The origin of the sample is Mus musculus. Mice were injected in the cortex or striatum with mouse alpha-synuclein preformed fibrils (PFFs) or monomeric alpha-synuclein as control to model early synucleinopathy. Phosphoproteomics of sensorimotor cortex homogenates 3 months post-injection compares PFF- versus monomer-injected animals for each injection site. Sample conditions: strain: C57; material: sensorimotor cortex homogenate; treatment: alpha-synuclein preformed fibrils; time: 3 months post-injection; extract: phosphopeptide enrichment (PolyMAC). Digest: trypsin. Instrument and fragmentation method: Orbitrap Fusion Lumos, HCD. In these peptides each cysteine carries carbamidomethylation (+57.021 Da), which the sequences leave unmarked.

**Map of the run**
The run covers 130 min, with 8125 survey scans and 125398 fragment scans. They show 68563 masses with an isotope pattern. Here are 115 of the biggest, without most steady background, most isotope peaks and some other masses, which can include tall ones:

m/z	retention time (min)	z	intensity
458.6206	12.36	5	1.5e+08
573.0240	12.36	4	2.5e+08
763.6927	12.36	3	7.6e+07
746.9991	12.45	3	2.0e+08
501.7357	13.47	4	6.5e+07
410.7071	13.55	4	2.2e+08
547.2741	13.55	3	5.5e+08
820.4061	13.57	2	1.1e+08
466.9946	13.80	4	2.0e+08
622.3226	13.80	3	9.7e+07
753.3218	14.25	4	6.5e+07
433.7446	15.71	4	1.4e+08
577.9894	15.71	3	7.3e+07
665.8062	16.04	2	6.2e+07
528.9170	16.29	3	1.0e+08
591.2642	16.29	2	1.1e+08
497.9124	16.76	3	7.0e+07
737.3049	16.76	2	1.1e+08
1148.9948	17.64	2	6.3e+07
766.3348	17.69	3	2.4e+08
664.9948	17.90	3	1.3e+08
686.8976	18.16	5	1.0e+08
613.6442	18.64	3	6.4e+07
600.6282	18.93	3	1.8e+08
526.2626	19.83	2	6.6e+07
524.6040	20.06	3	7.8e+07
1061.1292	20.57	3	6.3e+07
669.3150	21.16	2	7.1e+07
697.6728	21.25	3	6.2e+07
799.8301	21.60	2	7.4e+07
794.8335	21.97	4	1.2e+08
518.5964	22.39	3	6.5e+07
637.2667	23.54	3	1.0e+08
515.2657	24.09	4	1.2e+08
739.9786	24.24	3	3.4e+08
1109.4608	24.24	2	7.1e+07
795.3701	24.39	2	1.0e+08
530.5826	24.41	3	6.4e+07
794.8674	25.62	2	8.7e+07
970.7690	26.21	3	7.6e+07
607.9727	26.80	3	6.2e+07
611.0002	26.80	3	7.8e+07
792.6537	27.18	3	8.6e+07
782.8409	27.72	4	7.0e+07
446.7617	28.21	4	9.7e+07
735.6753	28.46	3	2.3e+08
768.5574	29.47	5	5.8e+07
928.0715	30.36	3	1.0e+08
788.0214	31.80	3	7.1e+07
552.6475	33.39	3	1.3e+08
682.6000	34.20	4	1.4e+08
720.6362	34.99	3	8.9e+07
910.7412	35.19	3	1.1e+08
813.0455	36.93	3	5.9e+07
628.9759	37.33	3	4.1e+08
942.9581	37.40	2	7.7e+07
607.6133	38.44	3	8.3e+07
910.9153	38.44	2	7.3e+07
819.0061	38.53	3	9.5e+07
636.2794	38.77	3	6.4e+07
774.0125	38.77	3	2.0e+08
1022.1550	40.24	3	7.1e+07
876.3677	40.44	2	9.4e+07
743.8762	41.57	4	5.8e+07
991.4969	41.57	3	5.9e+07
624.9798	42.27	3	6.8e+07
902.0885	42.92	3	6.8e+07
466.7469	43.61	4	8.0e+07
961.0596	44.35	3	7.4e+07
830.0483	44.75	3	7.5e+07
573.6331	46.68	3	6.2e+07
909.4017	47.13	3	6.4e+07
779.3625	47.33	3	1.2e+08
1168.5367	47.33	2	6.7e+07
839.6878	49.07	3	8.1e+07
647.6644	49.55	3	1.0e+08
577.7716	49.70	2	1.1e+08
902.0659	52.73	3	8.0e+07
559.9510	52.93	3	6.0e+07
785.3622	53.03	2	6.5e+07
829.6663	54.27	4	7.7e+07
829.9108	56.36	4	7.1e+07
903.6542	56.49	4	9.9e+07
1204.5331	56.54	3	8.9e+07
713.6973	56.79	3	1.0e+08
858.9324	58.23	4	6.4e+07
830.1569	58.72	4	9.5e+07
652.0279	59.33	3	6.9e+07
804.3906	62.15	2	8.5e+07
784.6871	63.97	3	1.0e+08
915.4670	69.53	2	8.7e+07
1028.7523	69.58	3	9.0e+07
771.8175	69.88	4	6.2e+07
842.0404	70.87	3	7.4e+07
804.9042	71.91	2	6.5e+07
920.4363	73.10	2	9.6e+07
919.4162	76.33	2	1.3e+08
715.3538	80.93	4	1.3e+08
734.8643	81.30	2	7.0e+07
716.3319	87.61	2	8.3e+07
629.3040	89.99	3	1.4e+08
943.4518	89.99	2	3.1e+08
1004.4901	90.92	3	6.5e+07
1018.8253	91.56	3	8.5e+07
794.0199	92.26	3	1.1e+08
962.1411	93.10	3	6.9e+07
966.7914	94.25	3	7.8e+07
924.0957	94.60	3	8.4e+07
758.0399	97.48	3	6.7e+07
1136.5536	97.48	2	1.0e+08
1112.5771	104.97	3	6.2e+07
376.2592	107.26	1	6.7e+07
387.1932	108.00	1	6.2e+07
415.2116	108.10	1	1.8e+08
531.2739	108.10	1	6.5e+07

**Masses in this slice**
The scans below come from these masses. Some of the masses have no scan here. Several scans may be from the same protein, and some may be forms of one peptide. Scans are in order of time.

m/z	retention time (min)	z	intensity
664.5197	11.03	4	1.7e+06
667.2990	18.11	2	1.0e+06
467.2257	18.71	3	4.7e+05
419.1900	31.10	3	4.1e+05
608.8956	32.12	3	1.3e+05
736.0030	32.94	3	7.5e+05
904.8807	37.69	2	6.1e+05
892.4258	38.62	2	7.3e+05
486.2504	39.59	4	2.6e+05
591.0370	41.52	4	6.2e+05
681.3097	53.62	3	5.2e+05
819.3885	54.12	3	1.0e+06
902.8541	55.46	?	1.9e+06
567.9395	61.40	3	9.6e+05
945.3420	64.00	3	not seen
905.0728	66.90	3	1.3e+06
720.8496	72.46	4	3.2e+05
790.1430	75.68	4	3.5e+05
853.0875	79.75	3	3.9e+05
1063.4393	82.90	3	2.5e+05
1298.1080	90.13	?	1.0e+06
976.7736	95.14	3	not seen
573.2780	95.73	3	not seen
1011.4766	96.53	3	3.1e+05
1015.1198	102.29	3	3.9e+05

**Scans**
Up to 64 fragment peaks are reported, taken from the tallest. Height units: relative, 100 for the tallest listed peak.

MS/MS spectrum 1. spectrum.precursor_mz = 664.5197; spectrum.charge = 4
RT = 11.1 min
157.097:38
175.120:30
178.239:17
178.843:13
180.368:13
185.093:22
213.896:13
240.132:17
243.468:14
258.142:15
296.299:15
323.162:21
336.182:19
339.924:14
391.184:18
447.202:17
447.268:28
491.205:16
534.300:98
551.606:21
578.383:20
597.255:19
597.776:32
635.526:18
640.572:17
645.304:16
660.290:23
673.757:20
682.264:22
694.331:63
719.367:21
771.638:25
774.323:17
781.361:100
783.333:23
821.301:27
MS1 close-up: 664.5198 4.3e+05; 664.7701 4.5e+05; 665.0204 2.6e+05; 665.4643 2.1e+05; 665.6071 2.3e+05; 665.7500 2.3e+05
Ions assigned: 157.097 is a2 | 175.120 is y1 | 185.093 is b2 | 391.184 is y7^2 | 447.268 is y4 | 534.300 is y5 | 597.776 is y11^2 | 682.264 is b13-98^2 | 694.331 is y6 | 781.361 is y7 | 821.301 is b15-18^2
Call: SPT[Phospho]SDHVN[Deamidated]GHCTSPTSQSCSSGKR [favoured]; SPTSDHVNGHCTS[Phospho]PTSQSCSSGKR isolated at M+1 [outside chance]
Source protein: Syntaxin-binding protein 5-like (Stxbp5l, Q5DQR4), if the peptide is right

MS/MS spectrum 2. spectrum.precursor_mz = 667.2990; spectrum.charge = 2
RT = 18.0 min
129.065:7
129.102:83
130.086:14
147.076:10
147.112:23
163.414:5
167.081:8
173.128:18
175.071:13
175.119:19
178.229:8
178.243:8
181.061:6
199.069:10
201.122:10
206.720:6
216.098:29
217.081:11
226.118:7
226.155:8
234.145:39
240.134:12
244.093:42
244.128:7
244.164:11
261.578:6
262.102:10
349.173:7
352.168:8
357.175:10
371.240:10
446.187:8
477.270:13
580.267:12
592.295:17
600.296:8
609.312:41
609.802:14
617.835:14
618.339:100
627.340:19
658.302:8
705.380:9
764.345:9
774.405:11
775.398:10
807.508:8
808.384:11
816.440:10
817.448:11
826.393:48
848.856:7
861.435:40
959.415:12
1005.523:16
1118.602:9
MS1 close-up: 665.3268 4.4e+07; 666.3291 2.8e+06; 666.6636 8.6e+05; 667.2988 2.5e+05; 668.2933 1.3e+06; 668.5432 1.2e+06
Ions assigned: 129.102 is y1-18 | 130.086 is y1-17 | 147.076 is a2 | 147.112 is y1 | 175.071 is b2 | 234.145 is y2 | 244.093 is b3-18 | 262.102 is b3 | 349.173 is y3 | 357.175 is b4-18 | 446.187 is int. DKDS | 477.270 is y4 | 580.267 is y10^2 | 592.295 is y5 | 658.302 is precursor-18^2 | 705.380 is y6 | 774.405 is y7-98 | 861.435 is y8-98 | 959.415 is y8
Call: SSSISS[Phospho]IDKDSK [probable]; SSSIS[Phospho]SIDKDSK [outside chance]
The fragments leave the site open.
Source protein: Syntaxin-binding protein 5-like (Stxbp5l, Q5DQR4)

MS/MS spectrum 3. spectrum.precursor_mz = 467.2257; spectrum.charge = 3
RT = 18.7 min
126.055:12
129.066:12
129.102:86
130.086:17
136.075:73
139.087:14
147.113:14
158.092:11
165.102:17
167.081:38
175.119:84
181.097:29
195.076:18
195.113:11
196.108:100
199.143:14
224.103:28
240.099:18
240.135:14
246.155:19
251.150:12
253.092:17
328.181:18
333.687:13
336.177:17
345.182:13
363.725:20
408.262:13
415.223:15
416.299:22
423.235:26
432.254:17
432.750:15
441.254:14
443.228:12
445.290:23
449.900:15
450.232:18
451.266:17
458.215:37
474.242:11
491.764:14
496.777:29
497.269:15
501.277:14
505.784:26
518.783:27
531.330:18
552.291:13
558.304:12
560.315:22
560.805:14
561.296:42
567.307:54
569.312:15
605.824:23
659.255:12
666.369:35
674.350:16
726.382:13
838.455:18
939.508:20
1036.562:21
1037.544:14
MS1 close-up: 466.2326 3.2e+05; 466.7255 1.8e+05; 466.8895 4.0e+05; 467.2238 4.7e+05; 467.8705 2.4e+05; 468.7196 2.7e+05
Ions assigned: none made
Call: not identified

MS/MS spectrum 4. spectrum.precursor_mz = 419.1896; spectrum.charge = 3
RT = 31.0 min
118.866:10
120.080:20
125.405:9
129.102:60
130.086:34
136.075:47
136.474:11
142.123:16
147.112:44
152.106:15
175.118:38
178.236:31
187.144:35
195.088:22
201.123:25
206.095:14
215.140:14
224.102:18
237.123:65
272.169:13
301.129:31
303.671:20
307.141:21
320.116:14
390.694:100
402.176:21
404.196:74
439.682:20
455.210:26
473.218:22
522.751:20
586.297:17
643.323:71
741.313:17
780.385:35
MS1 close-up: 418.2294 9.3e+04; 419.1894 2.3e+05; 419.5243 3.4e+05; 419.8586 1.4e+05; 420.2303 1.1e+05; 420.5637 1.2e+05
Ions assigned: 129.102 is y1-18 | 130.086 is y1-17 | 136.075 is imm(Y) | 147.112 is y1 | 187.144 is a2 | 195.088 is int. HG | 215.140 is b2 | 301.129 is int. YH | 307.141 is y2 | 390.694 is y7-98^2 | 402.176 is int. TYH | 404.196 is y3 | 439.682 is y7^2 | 473.218 is y4-98 | 522.751 is y9-98^2 | 586.297 is y5-98 | 643.323 is y6-98 | 741.313 is y6 | 780.385 is y7-98
Call: LTYHGLS[Phospho]PCK [secure]
Source protein: E3 ubiquitin-protein ligase RNF14 (Rnf14, Q9JI90)

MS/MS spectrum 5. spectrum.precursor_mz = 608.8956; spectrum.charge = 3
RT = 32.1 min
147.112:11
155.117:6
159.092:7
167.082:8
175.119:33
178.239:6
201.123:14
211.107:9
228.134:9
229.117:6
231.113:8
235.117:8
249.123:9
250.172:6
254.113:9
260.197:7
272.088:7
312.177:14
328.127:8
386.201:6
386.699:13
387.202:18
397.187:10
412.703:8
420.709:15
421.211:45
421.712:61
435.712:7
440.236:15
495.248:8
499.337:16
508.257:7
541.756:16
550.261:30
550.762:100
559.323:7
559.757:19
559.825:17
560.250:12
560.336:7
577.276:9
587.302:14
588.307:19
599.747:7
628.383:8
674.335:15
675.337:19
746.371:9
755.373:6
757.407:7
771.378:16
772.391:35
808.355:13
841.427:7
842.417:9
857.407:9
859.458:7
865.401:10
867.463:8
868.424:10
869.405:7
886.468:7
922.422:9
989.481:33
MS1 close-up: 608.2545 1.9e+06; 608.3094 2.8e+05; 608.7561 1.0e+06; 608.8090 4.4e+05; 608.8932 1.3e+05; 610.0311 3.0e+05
Ions assigned: 147.112 is y1 | 159.092 is imm(W) | 250.172 is y4^2 | 272.088 is b3-98 | 499.337 is y4 | 508.257 is y8^2 | 628.383 is y5 | 757.407 is y6 | 886.468 is y7
Call: S[Phospho]SDWS[Phospho]SEEEEPVRK [outside chance]; SS[Phospho]DWS[Phospho]SEEEEPVRK [outside chance]; S[Phospho]SDWSS[Phospho]EEEEPVRK [outside chance]; SS[Phospho]DWSS[Phospho]EEEEPVRK [outside chance]
The fragments leave the site open.
Source protein: Atlastin-1 (Atl1, Q8BH66), if the peptide is right

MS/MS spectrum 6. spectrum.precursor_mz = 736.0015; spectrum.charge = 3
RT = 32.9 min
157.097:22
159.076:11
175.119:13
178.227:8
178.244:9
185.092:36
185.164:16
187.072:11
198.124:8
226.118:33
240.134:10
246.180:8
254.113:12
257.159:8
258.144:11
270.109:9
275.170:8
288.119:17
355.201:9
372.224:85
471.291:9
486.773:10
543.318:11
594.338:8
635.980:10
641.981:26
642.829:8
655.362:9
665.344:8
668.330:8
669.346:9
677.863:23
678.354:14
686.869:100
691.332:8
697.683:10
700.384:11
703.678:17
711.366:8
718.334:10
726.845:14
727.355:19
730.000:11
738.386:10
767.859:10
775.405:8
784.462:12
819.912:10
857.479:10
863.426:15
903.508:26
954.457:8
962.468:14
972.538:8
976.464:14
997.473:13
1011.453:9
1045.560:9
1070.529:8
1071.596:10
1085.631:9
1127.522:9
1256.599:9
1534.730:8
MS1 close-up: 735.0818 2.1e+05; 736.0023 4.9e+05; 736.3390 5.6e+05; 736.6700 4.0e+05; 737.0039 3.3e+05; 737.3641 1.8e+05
Ions assigned: 157.097 is a2 | 185.092 is b2 | 254.113 is b3-98 | 257.159 is y2-18 | 258.144 is y2-17 | 270.109 is int. ESA-18 | 275.170 is y2 | 288.119 is int. ESA | 355.201 is y3-17 | 372.224 is y3 | 471.291 is y4 | 655.362 is y11^2 | 711.366 is y12-17^2 | 730.000 is precursor-18^3 | 775.405 is y13-18^2 | 819.912 is y14^2 | 857.479 is y7 | 863.426 is y15^2 | 962.468 is y17-98^2 | 1011.453 is y17^2 | 1071.596 is y9
Call: SPS[Phospho]ESAEETHTLEEKVPQK [probable]; SPSES[Phospho]AEETHTLEEKVPQK [outside chance]
The fragments leave the site open.
Source protein: Ran-binding protein 3 (Ranbp3, Q9CT10)

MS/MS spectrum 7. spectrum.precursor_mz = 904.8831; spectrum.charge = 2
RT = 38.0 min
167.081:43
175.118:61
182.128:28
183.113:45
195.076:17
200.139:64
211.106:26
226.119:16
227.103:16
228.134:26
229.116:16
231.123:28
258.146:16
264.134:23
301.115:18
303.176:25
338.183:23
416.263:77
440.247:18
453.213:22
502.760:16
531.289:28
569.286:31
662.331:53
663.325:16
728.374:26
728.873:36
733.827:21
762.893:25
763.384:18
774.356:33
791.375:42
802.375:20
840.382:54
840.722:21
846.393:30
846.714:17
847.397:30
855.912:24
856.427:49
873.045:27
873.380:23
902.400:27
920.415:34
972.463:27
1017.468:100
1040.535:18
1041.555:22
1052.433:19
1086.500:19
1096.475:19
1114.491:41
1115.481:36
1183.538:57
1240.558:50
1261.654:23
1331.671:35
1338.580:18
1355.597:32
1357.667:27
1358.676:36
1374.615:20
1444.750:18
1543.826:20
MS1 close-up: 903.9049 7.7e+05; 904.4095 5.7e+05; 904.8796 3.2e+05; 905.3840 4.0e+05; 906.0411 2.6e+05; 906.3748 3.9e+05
Ions assigned: none made
Call: not identified

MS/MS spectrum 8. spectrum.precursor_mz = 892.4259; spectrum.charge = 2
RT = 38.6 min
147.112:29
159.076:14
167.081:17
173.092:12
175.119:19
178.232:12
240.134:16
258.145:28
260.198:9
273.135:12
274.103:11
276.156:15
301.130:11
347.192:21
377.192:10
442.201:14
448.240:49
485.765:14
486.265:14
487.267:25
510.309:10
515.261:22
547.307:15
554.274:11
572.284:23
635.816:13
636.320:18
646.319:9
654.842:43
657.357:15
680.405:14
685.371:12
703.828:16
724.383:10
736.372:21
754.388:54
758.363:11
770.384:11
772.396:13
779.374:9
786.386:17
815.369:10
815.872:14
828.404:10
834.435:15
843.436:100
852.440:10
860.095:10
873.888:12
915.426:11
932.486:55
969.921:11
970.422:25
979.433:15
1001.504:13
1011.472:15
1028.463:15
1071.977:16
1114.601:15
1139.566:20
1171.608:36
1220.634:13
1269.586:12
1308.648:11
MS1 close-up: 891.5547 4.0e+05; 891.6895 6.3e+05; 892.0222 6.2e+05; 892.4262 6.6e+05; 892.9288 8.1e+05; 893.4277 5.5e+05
Compared with scan 4, this peptide measures about 528.29 Da heavier. The peaks in common include that scan's y1. Moved by the same mass, divided by the ion's charge: that scan's y3 to 932.486 (y8 here), y6 to 1269.586 (y11 here), y7^2 to 703.828 (y12^2 here).
Ions assigned: 147.112 is y1 | 173.092 is int. TA | 258.145 is y2-18 | 273.135 is int. YH-28 | 276.156 is y2 | 301.130 is int. YH | 347.192 is y3 | 448.240 is y4 | 487.267 is a4 | 515.261 is b4 | 547.307 is y5 | 554.274 is b5-18 | 572.284 is b5 | 654.842 is y12-98^2 | 685.371 is b6 | 703.828 is y12^2 | 736.372 is y13-98^2 | 754.388 is b7-98 | 770.384 is b14-98^2 | 843.436 is precursor-98^2 | 932.486 is y8 | 1001.504 is y9-98 | 1011.472 is b9-98 | 1114.601 is y10-98 | 1139.566 is b10-98 | 1171.608 is y11-98 | 1269.586 is y11
Call: LTYHGLS[Phospho]PCKVTAEK [secure]
Source protein: E3 ubiquitin-protein ligase RNF14 (Rnf14, Q9JI90)

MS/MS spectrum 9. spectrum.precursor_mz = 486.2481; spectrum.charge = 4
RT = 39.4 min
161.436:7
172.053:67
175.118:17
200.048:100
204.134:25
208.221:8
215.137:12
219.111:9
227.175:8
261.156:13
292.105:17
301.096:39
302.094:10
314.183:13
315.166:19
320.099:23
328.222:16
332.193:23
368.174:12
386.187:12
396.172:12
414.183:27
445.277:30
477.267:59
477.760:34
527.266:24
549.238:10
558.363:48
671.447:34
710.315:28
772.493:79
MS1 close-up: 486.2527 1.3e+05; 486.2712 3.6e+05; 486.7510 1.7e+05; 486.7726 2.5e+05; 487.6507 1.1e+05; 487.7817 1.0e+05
Ions assigned: none made
Call: none found

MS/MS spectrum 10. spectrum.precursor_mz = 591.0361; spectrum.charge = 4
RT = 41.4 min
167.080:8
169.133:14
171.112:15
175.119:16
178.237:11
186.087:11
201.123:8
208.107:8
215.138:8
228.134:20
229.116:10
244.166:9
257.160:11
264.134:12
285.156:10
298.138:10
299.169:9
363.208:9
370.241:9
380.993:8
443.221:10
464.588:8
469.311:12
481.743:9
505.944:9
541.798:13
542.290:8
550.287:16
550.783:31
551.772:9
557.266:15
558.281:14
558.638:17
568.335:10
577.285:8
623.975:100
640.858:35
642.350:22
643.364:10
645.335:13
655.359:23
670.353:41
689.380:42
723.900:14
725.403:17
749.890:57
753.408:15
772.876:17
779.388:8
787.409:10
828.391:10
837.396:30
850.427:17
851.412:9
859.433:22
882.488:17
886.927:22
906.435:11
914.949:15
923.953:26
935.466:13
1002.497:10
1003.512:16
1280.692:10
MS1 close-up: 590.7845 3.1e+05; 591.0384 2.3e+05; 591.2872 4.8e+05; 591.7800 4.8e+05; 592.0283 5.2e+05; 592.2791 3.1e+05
Ions assigned: 171.112 is b2 | 186.087 is int. GGA | 228.134 is b3 | 285.156 is int. GGAV | 299.169 is b4 | 568.335 is y5 | 640.858 is y12^2 | 655.359 is y6 | 689.380 is y13^2 | 723.900 is y14-98^2 | 772.876 is y14^2 | 851.412 is y16-17^2 | 882.488 is y8 | 1280.692 is y12
Call: LGGAVEDSSS[Phospho]PPSTLNLSGAHRK isolated at M+1 [probable]
Source protein: Caytaxin (Atcay, Q8BHE3)

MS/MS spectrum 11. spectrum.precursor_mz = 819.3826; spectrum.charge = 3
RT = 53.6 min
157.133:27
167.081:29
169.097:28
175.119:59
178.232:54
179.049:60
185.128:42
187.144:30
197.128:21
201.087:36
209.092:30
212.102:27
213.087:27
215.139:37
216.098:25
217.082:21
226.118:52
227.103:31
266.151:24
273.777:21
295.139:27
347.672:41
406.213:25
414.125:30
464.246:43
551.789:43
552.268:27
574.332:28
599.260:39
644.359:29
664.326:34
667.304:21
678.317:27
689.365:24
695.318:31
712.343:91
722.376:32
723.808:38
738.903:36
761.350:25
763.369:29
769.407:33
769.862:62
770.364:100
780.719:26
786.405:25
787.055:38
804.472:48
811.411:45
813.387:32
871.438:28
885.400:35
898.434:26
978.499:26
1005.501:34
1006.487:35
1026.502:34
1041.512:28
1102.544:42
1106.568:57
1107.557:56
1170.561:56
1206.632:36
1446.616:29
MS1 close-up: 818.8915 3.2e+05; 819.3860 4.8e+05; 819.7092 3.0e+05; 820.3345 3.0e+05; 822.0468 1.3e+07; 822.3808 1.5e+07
Ions assigned: 347.672 is b7-18^2 | 406.213 is b8^2 | 599.260 is b6 | 712.343 is b7 | 811.411 is b8 | 1026.502 is b11 | 1170.561 is b13
Call: HGSMVSLVSGASGY[Phospho]SATSTSSFKK [outside chance]; HGSMVSLVSGASGYSATS[Phospho]TSSFKK [outside chance]; HGSMVSLVSGASGYS[Phospho]ATSTSSFKK [outside chance]; HGSMVSLVSGASGYSAT[Phospho]STSSFKK [outside chance]
The fragments leave the site open.
Source protein: Ceramide transfer protein (Cert1, Q9EQG9), if the peptide is right

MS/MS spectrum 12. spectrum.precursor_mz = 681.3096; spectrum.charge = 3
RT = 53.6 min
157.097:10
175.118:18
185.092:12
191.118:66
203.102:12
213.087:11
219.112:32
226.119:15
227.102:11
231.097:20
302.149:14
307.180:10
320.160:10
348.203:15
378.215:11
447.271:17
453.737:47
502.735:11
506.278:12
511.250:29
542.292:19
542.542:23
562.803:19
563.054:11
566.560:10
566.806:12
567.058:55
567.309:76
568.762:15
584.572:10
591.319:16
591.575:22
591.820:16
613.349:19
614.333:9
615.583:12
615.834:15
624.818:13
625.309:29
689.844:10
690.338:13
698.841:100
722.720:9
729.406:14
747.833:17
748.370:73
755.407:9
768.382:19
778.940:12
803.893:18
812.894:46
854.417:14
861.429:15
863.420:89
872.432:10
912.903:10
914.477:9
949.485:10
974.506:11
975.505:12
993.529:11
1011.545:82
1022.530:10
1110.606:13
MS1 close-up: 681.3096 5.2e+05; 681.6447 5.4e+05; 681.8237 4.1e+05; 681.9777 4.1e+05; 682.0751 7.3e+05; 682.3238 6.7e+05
Ions assigned: 175.118 is y1 | 191.118 is a2 | 203.102 is int. TE-28 | 213.087 is int. TE-18 | 219.112 is b2 | 231.097 is int. TE | 302.149 is b3-18 | 307.180 is y5^2 | 320.160 is b3 | 453.737 is y8-98^2 | 511.250 is y9-98^2 | 568.762 is y10-98^2 | 613.349 is y5 | 625.309 is y11-98^2 | 698.841 is y12-98^2 | 747.833 is y12^2 | 748.370 is y13-98^2 | 812.894 is y14-98^2 | 863.420 is y15-98^2
Call: AFTEVFLDDSHS[Phospho]PANRR [uncertain]; AFTEVFLDDS[Phospho]HSPANRR [outside chance]
The fragments leave the site open.
Source protein: Autophagy-related protein 2 homolog B (Atg2b, Q80XK6)

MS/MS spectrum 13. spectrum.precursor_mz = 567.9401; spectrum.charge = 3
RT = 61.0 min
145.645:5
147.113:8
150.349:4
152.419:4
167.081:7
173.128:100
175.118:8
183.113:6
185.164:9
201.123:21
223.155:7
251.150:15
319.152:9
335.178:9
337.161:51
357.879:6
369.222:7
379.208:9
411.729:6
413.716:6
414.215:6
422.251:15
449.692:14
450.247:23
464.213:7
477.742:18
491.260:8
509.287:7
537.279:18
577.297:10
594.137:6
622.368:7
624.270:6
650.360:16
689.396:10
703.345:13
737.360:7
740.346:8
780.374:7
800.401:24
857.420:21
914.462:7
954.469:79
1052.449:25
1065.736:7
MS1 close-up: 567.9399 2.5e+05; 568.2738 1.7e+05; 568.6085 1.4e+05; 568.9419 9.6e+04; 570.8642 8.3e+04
Ions assigned: 147.113 is y1 | 173.128 is a2 | 183.113 is b2-18 | 201.123 is b2 | 223.155 is int. HI-28 | 251.150 is int. HI | 335.178 is y3 | 337.161 is int. AQH | 379.208 is int. QHI | 449.692 is y8^2 | 450.247 is int. LAQH | 464.213 is y4 | 477.742 is y10-98^2 | 509.287 is a5 | 537.279 is b5 | 577.297 is y5 | 622.368 is a6 | 650.360 is b6 | 703.345 is y7-98 | 800.401 is y8-98 | 857.420 is y9-98 | 954.469 is y10-98 | 1052.449 is y10
Call: SLAQHIPGPGS[Phospho]IEGMK [secure]
Source protein: Syntaxin-binding protein 5-like (Stxbp5l, Q5DQR4)

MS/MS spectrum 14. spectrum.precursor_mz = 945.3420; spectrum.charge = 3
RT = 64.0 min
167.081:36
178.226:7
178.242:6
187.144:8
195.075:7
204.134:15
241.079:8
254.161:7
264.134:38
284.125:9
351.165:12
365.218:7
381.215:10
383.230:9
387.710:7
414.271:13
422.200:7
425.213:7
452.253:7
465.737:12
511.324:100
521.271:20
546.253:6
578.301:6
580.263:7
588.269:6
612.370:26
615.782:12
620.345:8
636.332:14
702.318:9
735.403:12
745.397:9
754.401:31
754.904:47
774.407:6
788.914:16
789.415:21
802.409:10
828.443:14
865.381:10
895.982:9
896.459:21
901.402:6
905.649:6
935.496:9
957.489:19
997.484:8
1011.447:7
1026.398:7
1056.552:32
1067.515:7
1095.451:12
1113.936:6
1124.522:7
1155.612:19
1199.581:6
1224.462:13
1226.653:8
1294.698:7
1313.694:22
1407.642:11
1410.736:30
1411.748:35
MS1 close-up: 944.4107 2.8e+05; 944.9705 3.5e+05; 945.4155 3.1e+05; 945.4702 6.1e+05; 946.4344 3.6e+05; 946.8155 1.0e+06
Ions assigned: 425.213 is y3 | 588.269 is y4 | 702.318 is y5 | 865.381 is y6 | 1026.398 is y17^2 | 1095.451 is y8 | 1224.462 is y9
Call: DGGEPCS[Phospho]PPGPFDGCEDDYNYYSR [probable]
Source protein: Solute carrier family 18 member 3 (Slc18a3, Q3TYJ1)

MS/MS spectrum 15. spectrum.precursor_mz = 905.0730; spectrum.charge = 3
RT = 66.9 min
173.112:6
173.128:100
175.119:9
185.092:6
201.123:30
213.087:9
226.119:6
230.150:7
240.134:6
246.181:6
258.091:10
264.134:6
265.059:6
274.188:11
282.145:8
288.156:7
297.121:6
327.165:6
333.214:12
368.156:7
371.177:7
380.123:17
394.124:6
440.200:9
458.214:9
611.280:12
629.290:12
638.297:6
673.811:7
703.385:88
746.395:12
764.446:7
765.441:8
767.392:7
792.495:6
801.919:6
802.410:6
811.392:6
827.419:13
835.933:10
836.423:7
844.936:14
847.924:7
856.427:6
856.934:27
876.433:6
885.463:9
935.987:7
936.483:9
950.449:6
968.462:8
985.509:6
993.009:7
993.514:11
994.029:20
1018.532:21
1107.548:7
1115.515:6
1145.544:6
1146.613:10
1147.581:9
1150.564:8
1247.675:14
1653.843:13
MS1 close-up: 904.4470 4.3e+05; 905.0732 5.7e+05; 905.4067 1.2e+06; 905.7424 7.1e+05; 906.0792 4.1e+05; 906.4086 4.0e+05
Ions assigned: 173.128 is a2 | 201.123 is b2 | 230.150 is int. TK | 246.181 is y2 | 258.091 is int. PC | 288.156 is b3 | 327.165 is b4-18 | 333.214 is y3 | 371.177 is int. IPC | 629.290 is b7-98 | 703.385 is y6 | 844.936 is y16-98^2 | 1018.532 is y9 | 1146.613 is y10 | 1247.675 is y11
Call: SLSGS[Phospho]TNTVSS[Phospho]EGVTKDSIPCLSVK [outside chance]; SLSGS[Phospho]TNTVS[Phospho]SEGVTKDSIPCLSVK [outside chance]; SLSGST[Phospho]NTVSS[Phospho]EGVTKDSIPCLSVK [outside chance]; SLSGST[Phospho]NTVS[Phospho]SEGVTKDSIPCLSVK [outside chance]
The fragments leave the site open.
Source protein: Syntaxin-binding protein 5-like (Stxbp5l, Q5DQR4), if the peptide is right

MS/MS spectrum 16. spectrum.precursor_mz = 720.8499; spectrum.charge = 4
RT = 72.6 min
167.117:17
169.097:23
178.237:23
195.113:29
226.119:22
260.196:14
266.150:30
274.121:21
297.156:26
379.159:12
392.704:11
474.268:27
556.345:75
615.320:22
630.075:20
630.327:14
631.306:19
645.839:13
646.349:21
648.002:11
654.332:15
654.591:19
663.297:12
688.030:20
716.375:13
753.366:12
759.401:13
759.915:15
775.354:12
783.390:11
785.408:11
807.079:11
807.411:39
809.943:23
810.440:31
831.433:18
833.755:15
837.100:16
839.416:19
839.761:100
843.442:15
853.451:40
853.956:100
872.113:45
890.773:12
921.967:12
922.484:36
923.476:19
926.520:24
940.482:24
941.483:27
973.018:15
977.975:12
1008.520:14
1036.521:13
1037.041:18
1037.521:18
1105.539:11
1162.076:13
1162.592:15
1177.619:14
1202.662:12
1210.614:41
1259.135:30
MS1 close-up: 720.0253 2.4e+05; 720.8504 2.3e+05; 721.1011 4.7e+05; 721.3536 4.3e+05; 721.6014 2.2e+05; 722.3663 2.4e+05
Ions assigned: 260.196 is y2 | 274.121 is b2 | 556.345 is y5 | 926.520 is y8 | 1202.662 is y10
Call: LCY[Phospho]NSNHENLKPQYLEQLPAQLK [uncertain]; LCYNSNHENLKPQY[Phospho]LEQLPAQLK [outside chance]; LCYNS[Phospho]NHENLKPQYLEQLPAQLK [outside chance]
The fragments leave the site open.
Source protein: Glutathione S-transferase Mu 5 (Gstm5, P48774), if the peptide is right

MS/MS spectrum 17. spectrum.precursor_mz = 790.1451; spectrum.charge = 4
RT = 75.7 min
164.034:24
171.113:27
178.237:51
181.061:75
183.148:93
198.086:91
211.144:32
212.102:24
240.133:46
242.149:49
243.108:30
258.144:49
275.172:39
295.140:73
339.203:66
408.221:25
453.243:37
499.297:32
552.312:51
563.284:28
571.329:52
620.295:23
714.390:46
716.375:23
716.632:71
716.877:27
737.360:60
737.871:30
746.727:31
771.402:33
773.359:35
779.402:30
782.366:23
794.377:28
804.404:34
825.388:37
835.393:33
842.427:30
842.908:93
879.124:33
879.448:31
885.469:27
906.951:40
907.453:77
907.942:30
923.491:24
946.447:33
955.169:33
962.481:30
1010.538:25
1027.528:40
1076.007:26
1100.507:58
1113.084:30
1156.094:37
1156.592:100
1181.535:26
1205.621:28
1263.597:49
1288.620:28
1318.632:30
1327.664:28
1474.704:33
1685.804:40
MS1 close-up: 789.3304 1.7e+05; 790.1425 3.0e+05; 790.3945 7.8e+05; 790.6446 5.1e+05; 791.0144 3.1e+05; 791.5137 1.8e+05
Ions assigned: 198.086 is b2-98 | 258.144 is y2-17 | 275.172 is y2 | 295.140 is b3-98 | 339.203 is int. QPL | 408.221 is b4-98 | 453.243 is int. PLQN | 552.312 is int. PLQNV | 620.295 is y5 | 716.375 is y25^4 | 716.632 is y25^4 isotope | 716.877 is y25^4 2nd isotope | 737.360 is y12^2 | 794.377 is y13^2 | 835.393 is y7 | 842.908 is b15^2 | 906.951 is y15^2 | 907.453 is b9-98 | 946.447 is y8-17 | 962.481 is y16-17^2 | 1027.528 is y17^2 | 1100.507 is y9 | 1113.084 is b20-98^2 | 1156.094 is y20^2 | 1156.592 is y20^2 isotope | 1205.621 is y21^2 | 1263.597 is y10 | 1318.632 is b23-17^2 | 1327.664 is b12-18
Call: S[Phospho]QPLQNVSAVLQKPNPLYHQNTDMVQK [secure]
Source protein: Clathrin interactor 1 (Clint1, Q5SUH6)

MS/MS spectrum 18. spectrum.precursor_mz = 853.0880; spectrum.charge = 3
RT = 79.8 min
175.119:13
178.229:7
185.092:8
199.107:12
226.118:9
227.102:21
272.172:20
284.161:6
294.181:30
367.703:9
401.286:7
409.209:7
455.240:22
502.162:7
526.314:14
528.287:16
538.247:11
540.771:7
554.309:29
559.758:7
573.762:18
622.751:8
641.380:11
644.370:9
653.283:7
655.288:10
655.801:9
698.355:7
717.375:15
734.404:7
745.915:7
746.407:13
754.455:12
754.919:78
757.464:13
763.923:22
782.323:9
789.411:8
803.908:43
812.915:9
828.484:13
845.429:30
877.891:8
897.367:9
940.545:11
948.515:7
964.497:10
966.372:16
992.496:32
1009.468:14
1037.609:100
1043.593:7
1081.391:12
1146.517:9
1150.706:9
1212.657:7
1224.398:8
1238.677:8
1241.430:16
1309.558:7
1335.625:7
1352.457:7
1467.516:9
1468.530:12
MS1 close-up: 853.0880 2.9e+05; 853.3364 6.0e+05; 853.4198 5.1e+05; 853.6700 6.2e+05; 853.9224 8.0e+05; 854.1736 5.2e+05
Ions assigned: 175.119 is y1 | 284.161 is int. PSV | 528.287 is y5 | 573.762 is b11-98^2 | 622.751 is b11^2 | 641.380 is y6 | 655.288 is b12-98^2 | 754.455 is y7 | 940.545 is y9 | 1009.468 is b10-98 | 1037.609 is y10 | 1146.517 is b11-98 | 1150.706 is y11
Call: S[Phospho]ASTEATHEIHYIPSVLLGPQAR [uncertain]; SAS[Phospho]TEATHEIHYIPSVLLGPQAR [outside chance]; SAST[Phospho]EATHEIHYIPSVLLGPQAR [outside chance]; SASTEAT[Phospho]HEIHYIPSVLLGPQAR [outside chance]
The fragments leave the site open.
Source protein: Astrotactin-2 (Astn2, Q80Z10)

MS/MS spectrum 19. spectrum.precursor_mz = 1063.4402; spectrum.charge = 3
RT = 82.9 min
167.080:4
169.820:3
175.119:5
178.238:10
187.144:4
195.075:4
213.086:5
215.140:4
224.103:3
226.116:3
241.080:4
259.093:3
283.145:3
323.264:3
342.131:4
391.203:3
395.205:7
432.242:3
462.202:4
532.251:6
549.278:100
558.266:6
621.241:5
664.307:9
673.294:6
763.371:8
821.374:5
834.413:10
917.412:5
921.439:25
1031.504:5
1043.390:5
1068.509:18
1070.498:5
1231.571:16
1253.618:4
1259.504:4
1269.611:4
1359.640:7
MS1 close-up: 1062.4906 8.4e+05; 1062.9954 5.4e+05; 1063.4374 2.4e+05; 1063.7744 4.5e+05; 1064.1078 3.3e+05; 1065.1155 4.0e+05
Ions assigned: 175.119 is y1 | 187.144 is int. TL-28 | 213.086 is int. DP | 215.140 is int. TL | 241.080 is int. EE-18 | 259.093 is int. EE | 395.205 is b4 | 532.251 is y4-17 | 549.278 is y4 | 558.266 is b5 | 664.307 is y5 | 673.294 is b6 | 763.371 is y6 | 834.413 is y7 | 921.439 is y8 | 1043.390 is b10-98 | 1068.509 is y9 | 1231.571 is y10 | 1359.640 is y11
Call: SAVHYDEDS[Phospho]GSEEETLQYFSAVDPNYR [uncertain]; SAVHYDEDSGS[Phospho]EEETLQYFSAVDPNYR [outside chance]; SAVHYDEDSGSEEET[Phospho]LQYFSAVDPNYR [outside chance]
The fragments leave the site open.
Source protein: Autophagy-related protein 2 homolog B (Atg2b, Q80XK6)

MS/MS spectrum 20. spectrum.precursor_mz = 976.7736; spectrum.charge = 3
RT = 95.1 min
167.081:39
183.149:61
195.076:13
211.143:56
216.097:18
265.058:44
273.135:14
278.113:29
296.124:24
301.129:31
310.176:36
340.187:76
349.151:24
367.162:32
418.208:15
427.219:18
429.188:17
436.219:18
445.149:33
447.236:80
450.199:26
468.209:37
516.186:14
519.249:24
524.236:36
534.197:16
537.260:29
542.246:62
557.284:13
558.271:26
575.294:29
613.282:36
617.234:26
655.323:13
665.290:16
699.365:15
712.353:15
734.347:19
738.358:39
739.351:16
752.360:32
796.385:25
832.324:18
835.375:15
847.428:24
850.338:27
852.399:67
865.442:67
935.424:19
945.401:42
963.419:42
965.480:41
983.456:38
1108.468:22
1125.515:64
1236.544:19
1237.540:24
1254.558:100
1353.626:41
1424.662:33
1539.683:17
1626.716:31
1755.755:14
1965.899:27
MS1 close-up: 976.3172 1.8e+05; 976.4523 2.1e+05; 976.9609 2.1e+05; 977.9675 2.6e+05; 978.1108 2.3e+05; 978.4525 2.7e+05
Ions assigned: 167.081 is b2-98 | 183.149 is int. LP-28 | 211.143 is int. LP | 216.097 is int. SQ | 265.058 is b2 | 273.135 is int. HY-28 | 278.113 is int. NY | 301.129 is int. HY | 310.176 is y2 | 340.187 is int. PLE | 427.219 is int. PLES | 429.188 is int. YQH | 436.219 is b5-98 | 445.149 is b4-18 | 447.236 is y3 | 516.186 is b5-18 | 534.197 is b5 | 542.246 is int. PLESD | 557.284 is y4-18 | 558.271 is y4-17 | 575.294 is y4 | 613.282 is int. PLESDA | 617.234 is b6-18 | 738.358 is y5 | 752.360 is b8-98 | 832.324 is b8-18 | 835.375 is y6-17 | 850.338 is b8 | 852.399 is y6 | 865.442 is b9-98 | 935.424 is a9 | 945.401 is b9-18 | 963.419 is b9 | 965.480 is y7 | 983.456 is y16^2 | 1125.515 is y8 | 1236.544 is y9-18 | 1237.540 is y9-17 | 1254.558 is y9 | 1353.626 is y10 | 1424.662 is y11 | 1539.683 is y12 | 1626.716 is y13 | 1755.755 is y14 | 1965.899 is y16
Call: PS[Phospho]PTATSQLPLESDAVECLNYQHYK [secure]
Source protein: Heterogeneous nuclear ribonucleoprotein K (Hnrnpk, P61979)

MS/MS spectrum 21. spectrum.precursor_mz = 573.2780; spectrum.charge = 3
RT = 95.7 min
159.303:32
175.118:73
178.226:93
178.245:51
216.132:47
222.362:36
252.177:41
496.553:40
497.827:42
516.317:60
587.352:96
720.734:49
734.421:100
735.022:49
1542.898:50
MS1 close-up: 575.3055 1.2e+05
Ions assigned: 175.118 is y1 | 216.132 is b2 | 516.317 is y4 | 587.352 is y5 | 734.421 is y6
Call: SKT[Phospho]MVDELFAEIVR [uncertain]; S[Phospho]KTMVDELFAEIVR [uncertain]
The fragments leave the site open.
Source protein: Ras-related protein Rap-2a (Rap2a, Q80ZJ1)

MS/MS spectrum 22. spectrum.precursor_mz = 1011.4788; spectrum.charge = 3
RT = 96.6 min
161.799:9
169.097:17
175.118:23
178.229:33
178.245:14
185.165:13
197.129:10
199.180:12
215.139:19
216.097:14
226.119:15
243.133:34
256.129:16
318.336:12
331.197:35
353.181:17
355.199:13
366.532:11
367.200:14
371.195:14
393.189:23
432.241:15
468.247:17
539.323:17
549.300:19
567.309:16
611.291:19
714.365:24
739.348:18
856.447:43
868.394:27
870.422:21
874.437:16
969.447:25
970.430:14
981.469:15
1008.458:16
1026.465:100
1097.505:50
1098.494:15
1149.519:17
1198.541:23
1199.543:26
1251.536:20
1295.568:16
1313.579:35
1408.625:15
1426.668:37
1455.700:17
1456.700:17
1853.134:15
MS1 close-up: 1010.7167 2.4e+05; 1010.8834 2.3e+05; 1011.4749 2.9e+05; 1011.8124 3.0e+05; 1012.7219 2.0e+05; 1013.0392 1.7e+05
Ions assigned: 175.118 is y1 | 215.139 is int. EI-28 | 243.133 is int. EI | 393.189 is y3 | 611.291 is y5 | 714.365 is b6 | 739.348 is y6 | 868.394 is y7 | 870.422 is b8-98 | 969.447 is y8 | 1008.458 is y9-18 | 1026.465 is y9 | 1097.505 is y10 | 1198.541 is y11 | 1199.543 is y11 isotope | 1251.536 is b11 | 1295.568 is y12-18 | 1313.579 is y12 | 1408.625 is y13-18 | 1426.668 is y13
Call: KEIEVDSS[Phospho]PSVLEILDTAGTEQFASMR [favoured]; KEIEVDS[Phospho]SPSVLEILDTAGTEQFASMR [outside chance]
The fragments leave the site open.
Source protein: Ras-related protein Rap-2a (Rap2a, Q80ZJ1) (or a close relative)

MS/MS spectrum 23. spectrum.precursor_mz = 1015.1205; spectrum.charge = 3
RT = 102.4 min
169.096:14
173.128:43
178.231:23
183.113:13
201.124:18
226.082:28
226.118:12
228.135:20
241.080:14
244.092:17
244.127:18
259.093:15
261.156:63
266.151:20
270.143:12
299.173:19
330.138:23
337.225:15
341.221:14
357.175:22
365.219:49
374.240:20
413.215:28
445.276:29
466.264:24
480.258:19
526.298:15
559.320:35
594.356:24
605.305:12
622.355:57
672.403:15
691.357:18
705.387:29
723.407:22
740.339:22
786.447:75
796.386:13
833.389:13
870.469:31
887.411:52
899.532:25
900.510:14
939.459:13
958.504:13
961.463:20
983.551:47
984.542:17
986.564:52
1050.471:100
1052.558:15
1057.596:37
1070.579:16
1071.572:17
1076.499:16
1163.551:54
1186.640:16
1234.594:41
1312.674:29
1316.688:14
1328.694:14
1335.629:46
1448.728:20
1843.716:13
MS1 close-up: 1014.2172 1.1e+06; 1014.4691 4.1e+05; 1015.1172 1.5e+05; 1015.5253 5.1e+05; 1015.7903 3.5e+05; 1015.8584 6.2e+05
Ions assigned: 244.092 is b3-98 | 357.175 is b4-98 | 480.258 is y4 | 740.339 is y6 | 887.411 is y7 | 1050.471 is y8 | 1163.551 is y9 | 1234.594 is y10 | 1335.629 is y11 | 1448.728 is y12
Call: S[Phospho]SSISSIDKDS[Phospho]KEAITALYFMESFAR [outside chance]; S[Phospho]SSISS[Phospho]IDKDSKEAITALYFMESFAR [outside chance]; S[Phospho]SSIS[Phospho]SIDKDSKEAITALYFMESFAR [outside chance]; SSS[Phospho]ISS[Phospho]IDKDSKEAITALYFMESFAR [outside chance]
The fragments leave the site open.
Source protein: Syntaxin-binding protein 5-like (Stxbp5l, Q5DQR4), if the peptide is right
Probably co-isolated: TVPPAVTGVTFLSGGQSEEEASINLNAINK (3+, m/z 1015.19): 201.124 is b2 | 261.156 is y2 | 374.240 is y3 | 445.276 is y4 | 466.264 is b5 | 559.320 is y5 | 672.403 is y6 | 723.407 is b8 | 786.447 is y7 | 899.532 is y8 | 986.564 is y9 | 1057.596 is y10 | 1186.640 is y11

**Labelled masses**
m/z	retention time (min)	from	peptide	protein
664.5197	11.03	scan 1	SPT[Phospho]SDHVN[Deamidated]GHCTSPTSQSCSSGKR (uncertain)	Stxbp5l, if the peptide is right
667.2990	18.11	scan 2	SSSISS[Phospho]IDKDSK (site uncertain)	Stxbp5l
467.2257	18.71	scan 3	no label	-
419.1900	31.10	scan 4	LTYHGLS[Phospho]PCK	Rnf14
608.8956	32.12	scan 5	S[Phospho]SDWS[Phospho]SEEEEPVRK (only a guess)	Atl1, if the peptide is right
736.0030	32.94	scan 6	SPS[Phospho]ESAEETHTLEEKVPQK (site uncertain)	Ranbp3
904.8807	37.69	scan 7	no label	-
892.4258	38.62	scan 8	LTYHGLS[Phospho]PCKVTAEK	Rnf14
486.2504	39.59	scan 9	no label	-
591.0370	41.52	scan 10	LGGAVEDSSS[Phospho]PPSTLNLSGAHRK isolated at M+1	Atcay
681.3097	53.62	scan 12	AFTEVFLDDSHS[Phospho]PANRR (site uncertain)	Atg2b
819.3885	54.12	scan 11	HGSMVSLVSGASGY[Phospho]SATSTSSFKK (only a guess)	Cert1, if the peptide is right
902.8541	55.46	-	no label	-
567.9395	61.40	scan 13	SLAQHIPGPGS[Phospho]IEGMK	Stxbp5l
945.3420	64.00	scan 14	DGGEPCS[Phospho]PPGPFDGCEDDYNYYSR	Slc18a3
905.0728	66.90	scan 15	SLSGS[Phospho]TNTVSS[Phospho]EGVTKDSIPCLSVK (only a guess)	Stxbp5l, if the peptide is right
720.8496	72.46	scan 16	LCY[Phospho]NSNHENLKPQYLEQLPAQLK (only a guess)	Gstm5, if the peptide is right
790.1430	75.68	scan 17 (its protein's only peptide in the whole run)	S[Phospho]QPLQNVSAVLQKPNPLYHQNTDMVQK	Clint1 (rests on one peptide)
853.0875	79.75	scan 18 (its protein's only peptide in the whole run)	S[Phospho]ASTEATHEIHYIPSVLLGPQAR (site uncertain)	Astn2 (rests on one peptide)
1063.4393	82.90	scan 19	SAVHYDEDS[Phospho]GSEEETLQYFSAVDPNYR (site uncertain)	Atg2b
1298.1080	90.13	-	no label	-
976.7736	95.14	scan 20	PS[Phospho]PTATSQLPLESDAVECLNYQHYK	Hnrnpk
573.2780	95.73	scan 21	SKT[Phospho]MVDELFAEIVR (site uncertain)	Rap2a
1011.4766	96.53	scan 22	KEIEVDSS[Phospho]PSVLEILDTAGTEQFASMR (site uncertain)	Rap2a (or a close relative)
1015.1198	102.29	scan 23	S[Phospho]SSISSIDKDS[Phospho]KEAITALYFMESFAR (only a guess)	Stxbp5l, if the peptide is right

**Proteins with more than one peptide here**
- Scans 2 and 13: 2 peptides of Syntaxin-binding protein 5-like (Stxbp5l, Q5DQR4). These scans cover residues 817-828 and 1110-1125 of its 1185 residues. Scans 1, 15 and 23 may belong here too.
- Scans 4 and 8: 2 peptides of E3 ubiquitin-protein ligase RNF14 (Rnf14, Q9JI90). These scans cover residues 343-357 of its 485 residues.
- Scans 12 and 19: 2 peptides of Autophagy-related protein 2 homolog B (Atg2b, Q80XK6). These scans cover residues 723-739 and 1007-1033 of its 2075 residues.
- Scans 21 and 22: 2 peptides of Ras-related protein Rap-2a (Rap2a, Q80ZJ1). These scans cover residues 42-68 and 149-162 of its 183 residues. 1 of the peptides could also come from a close relative.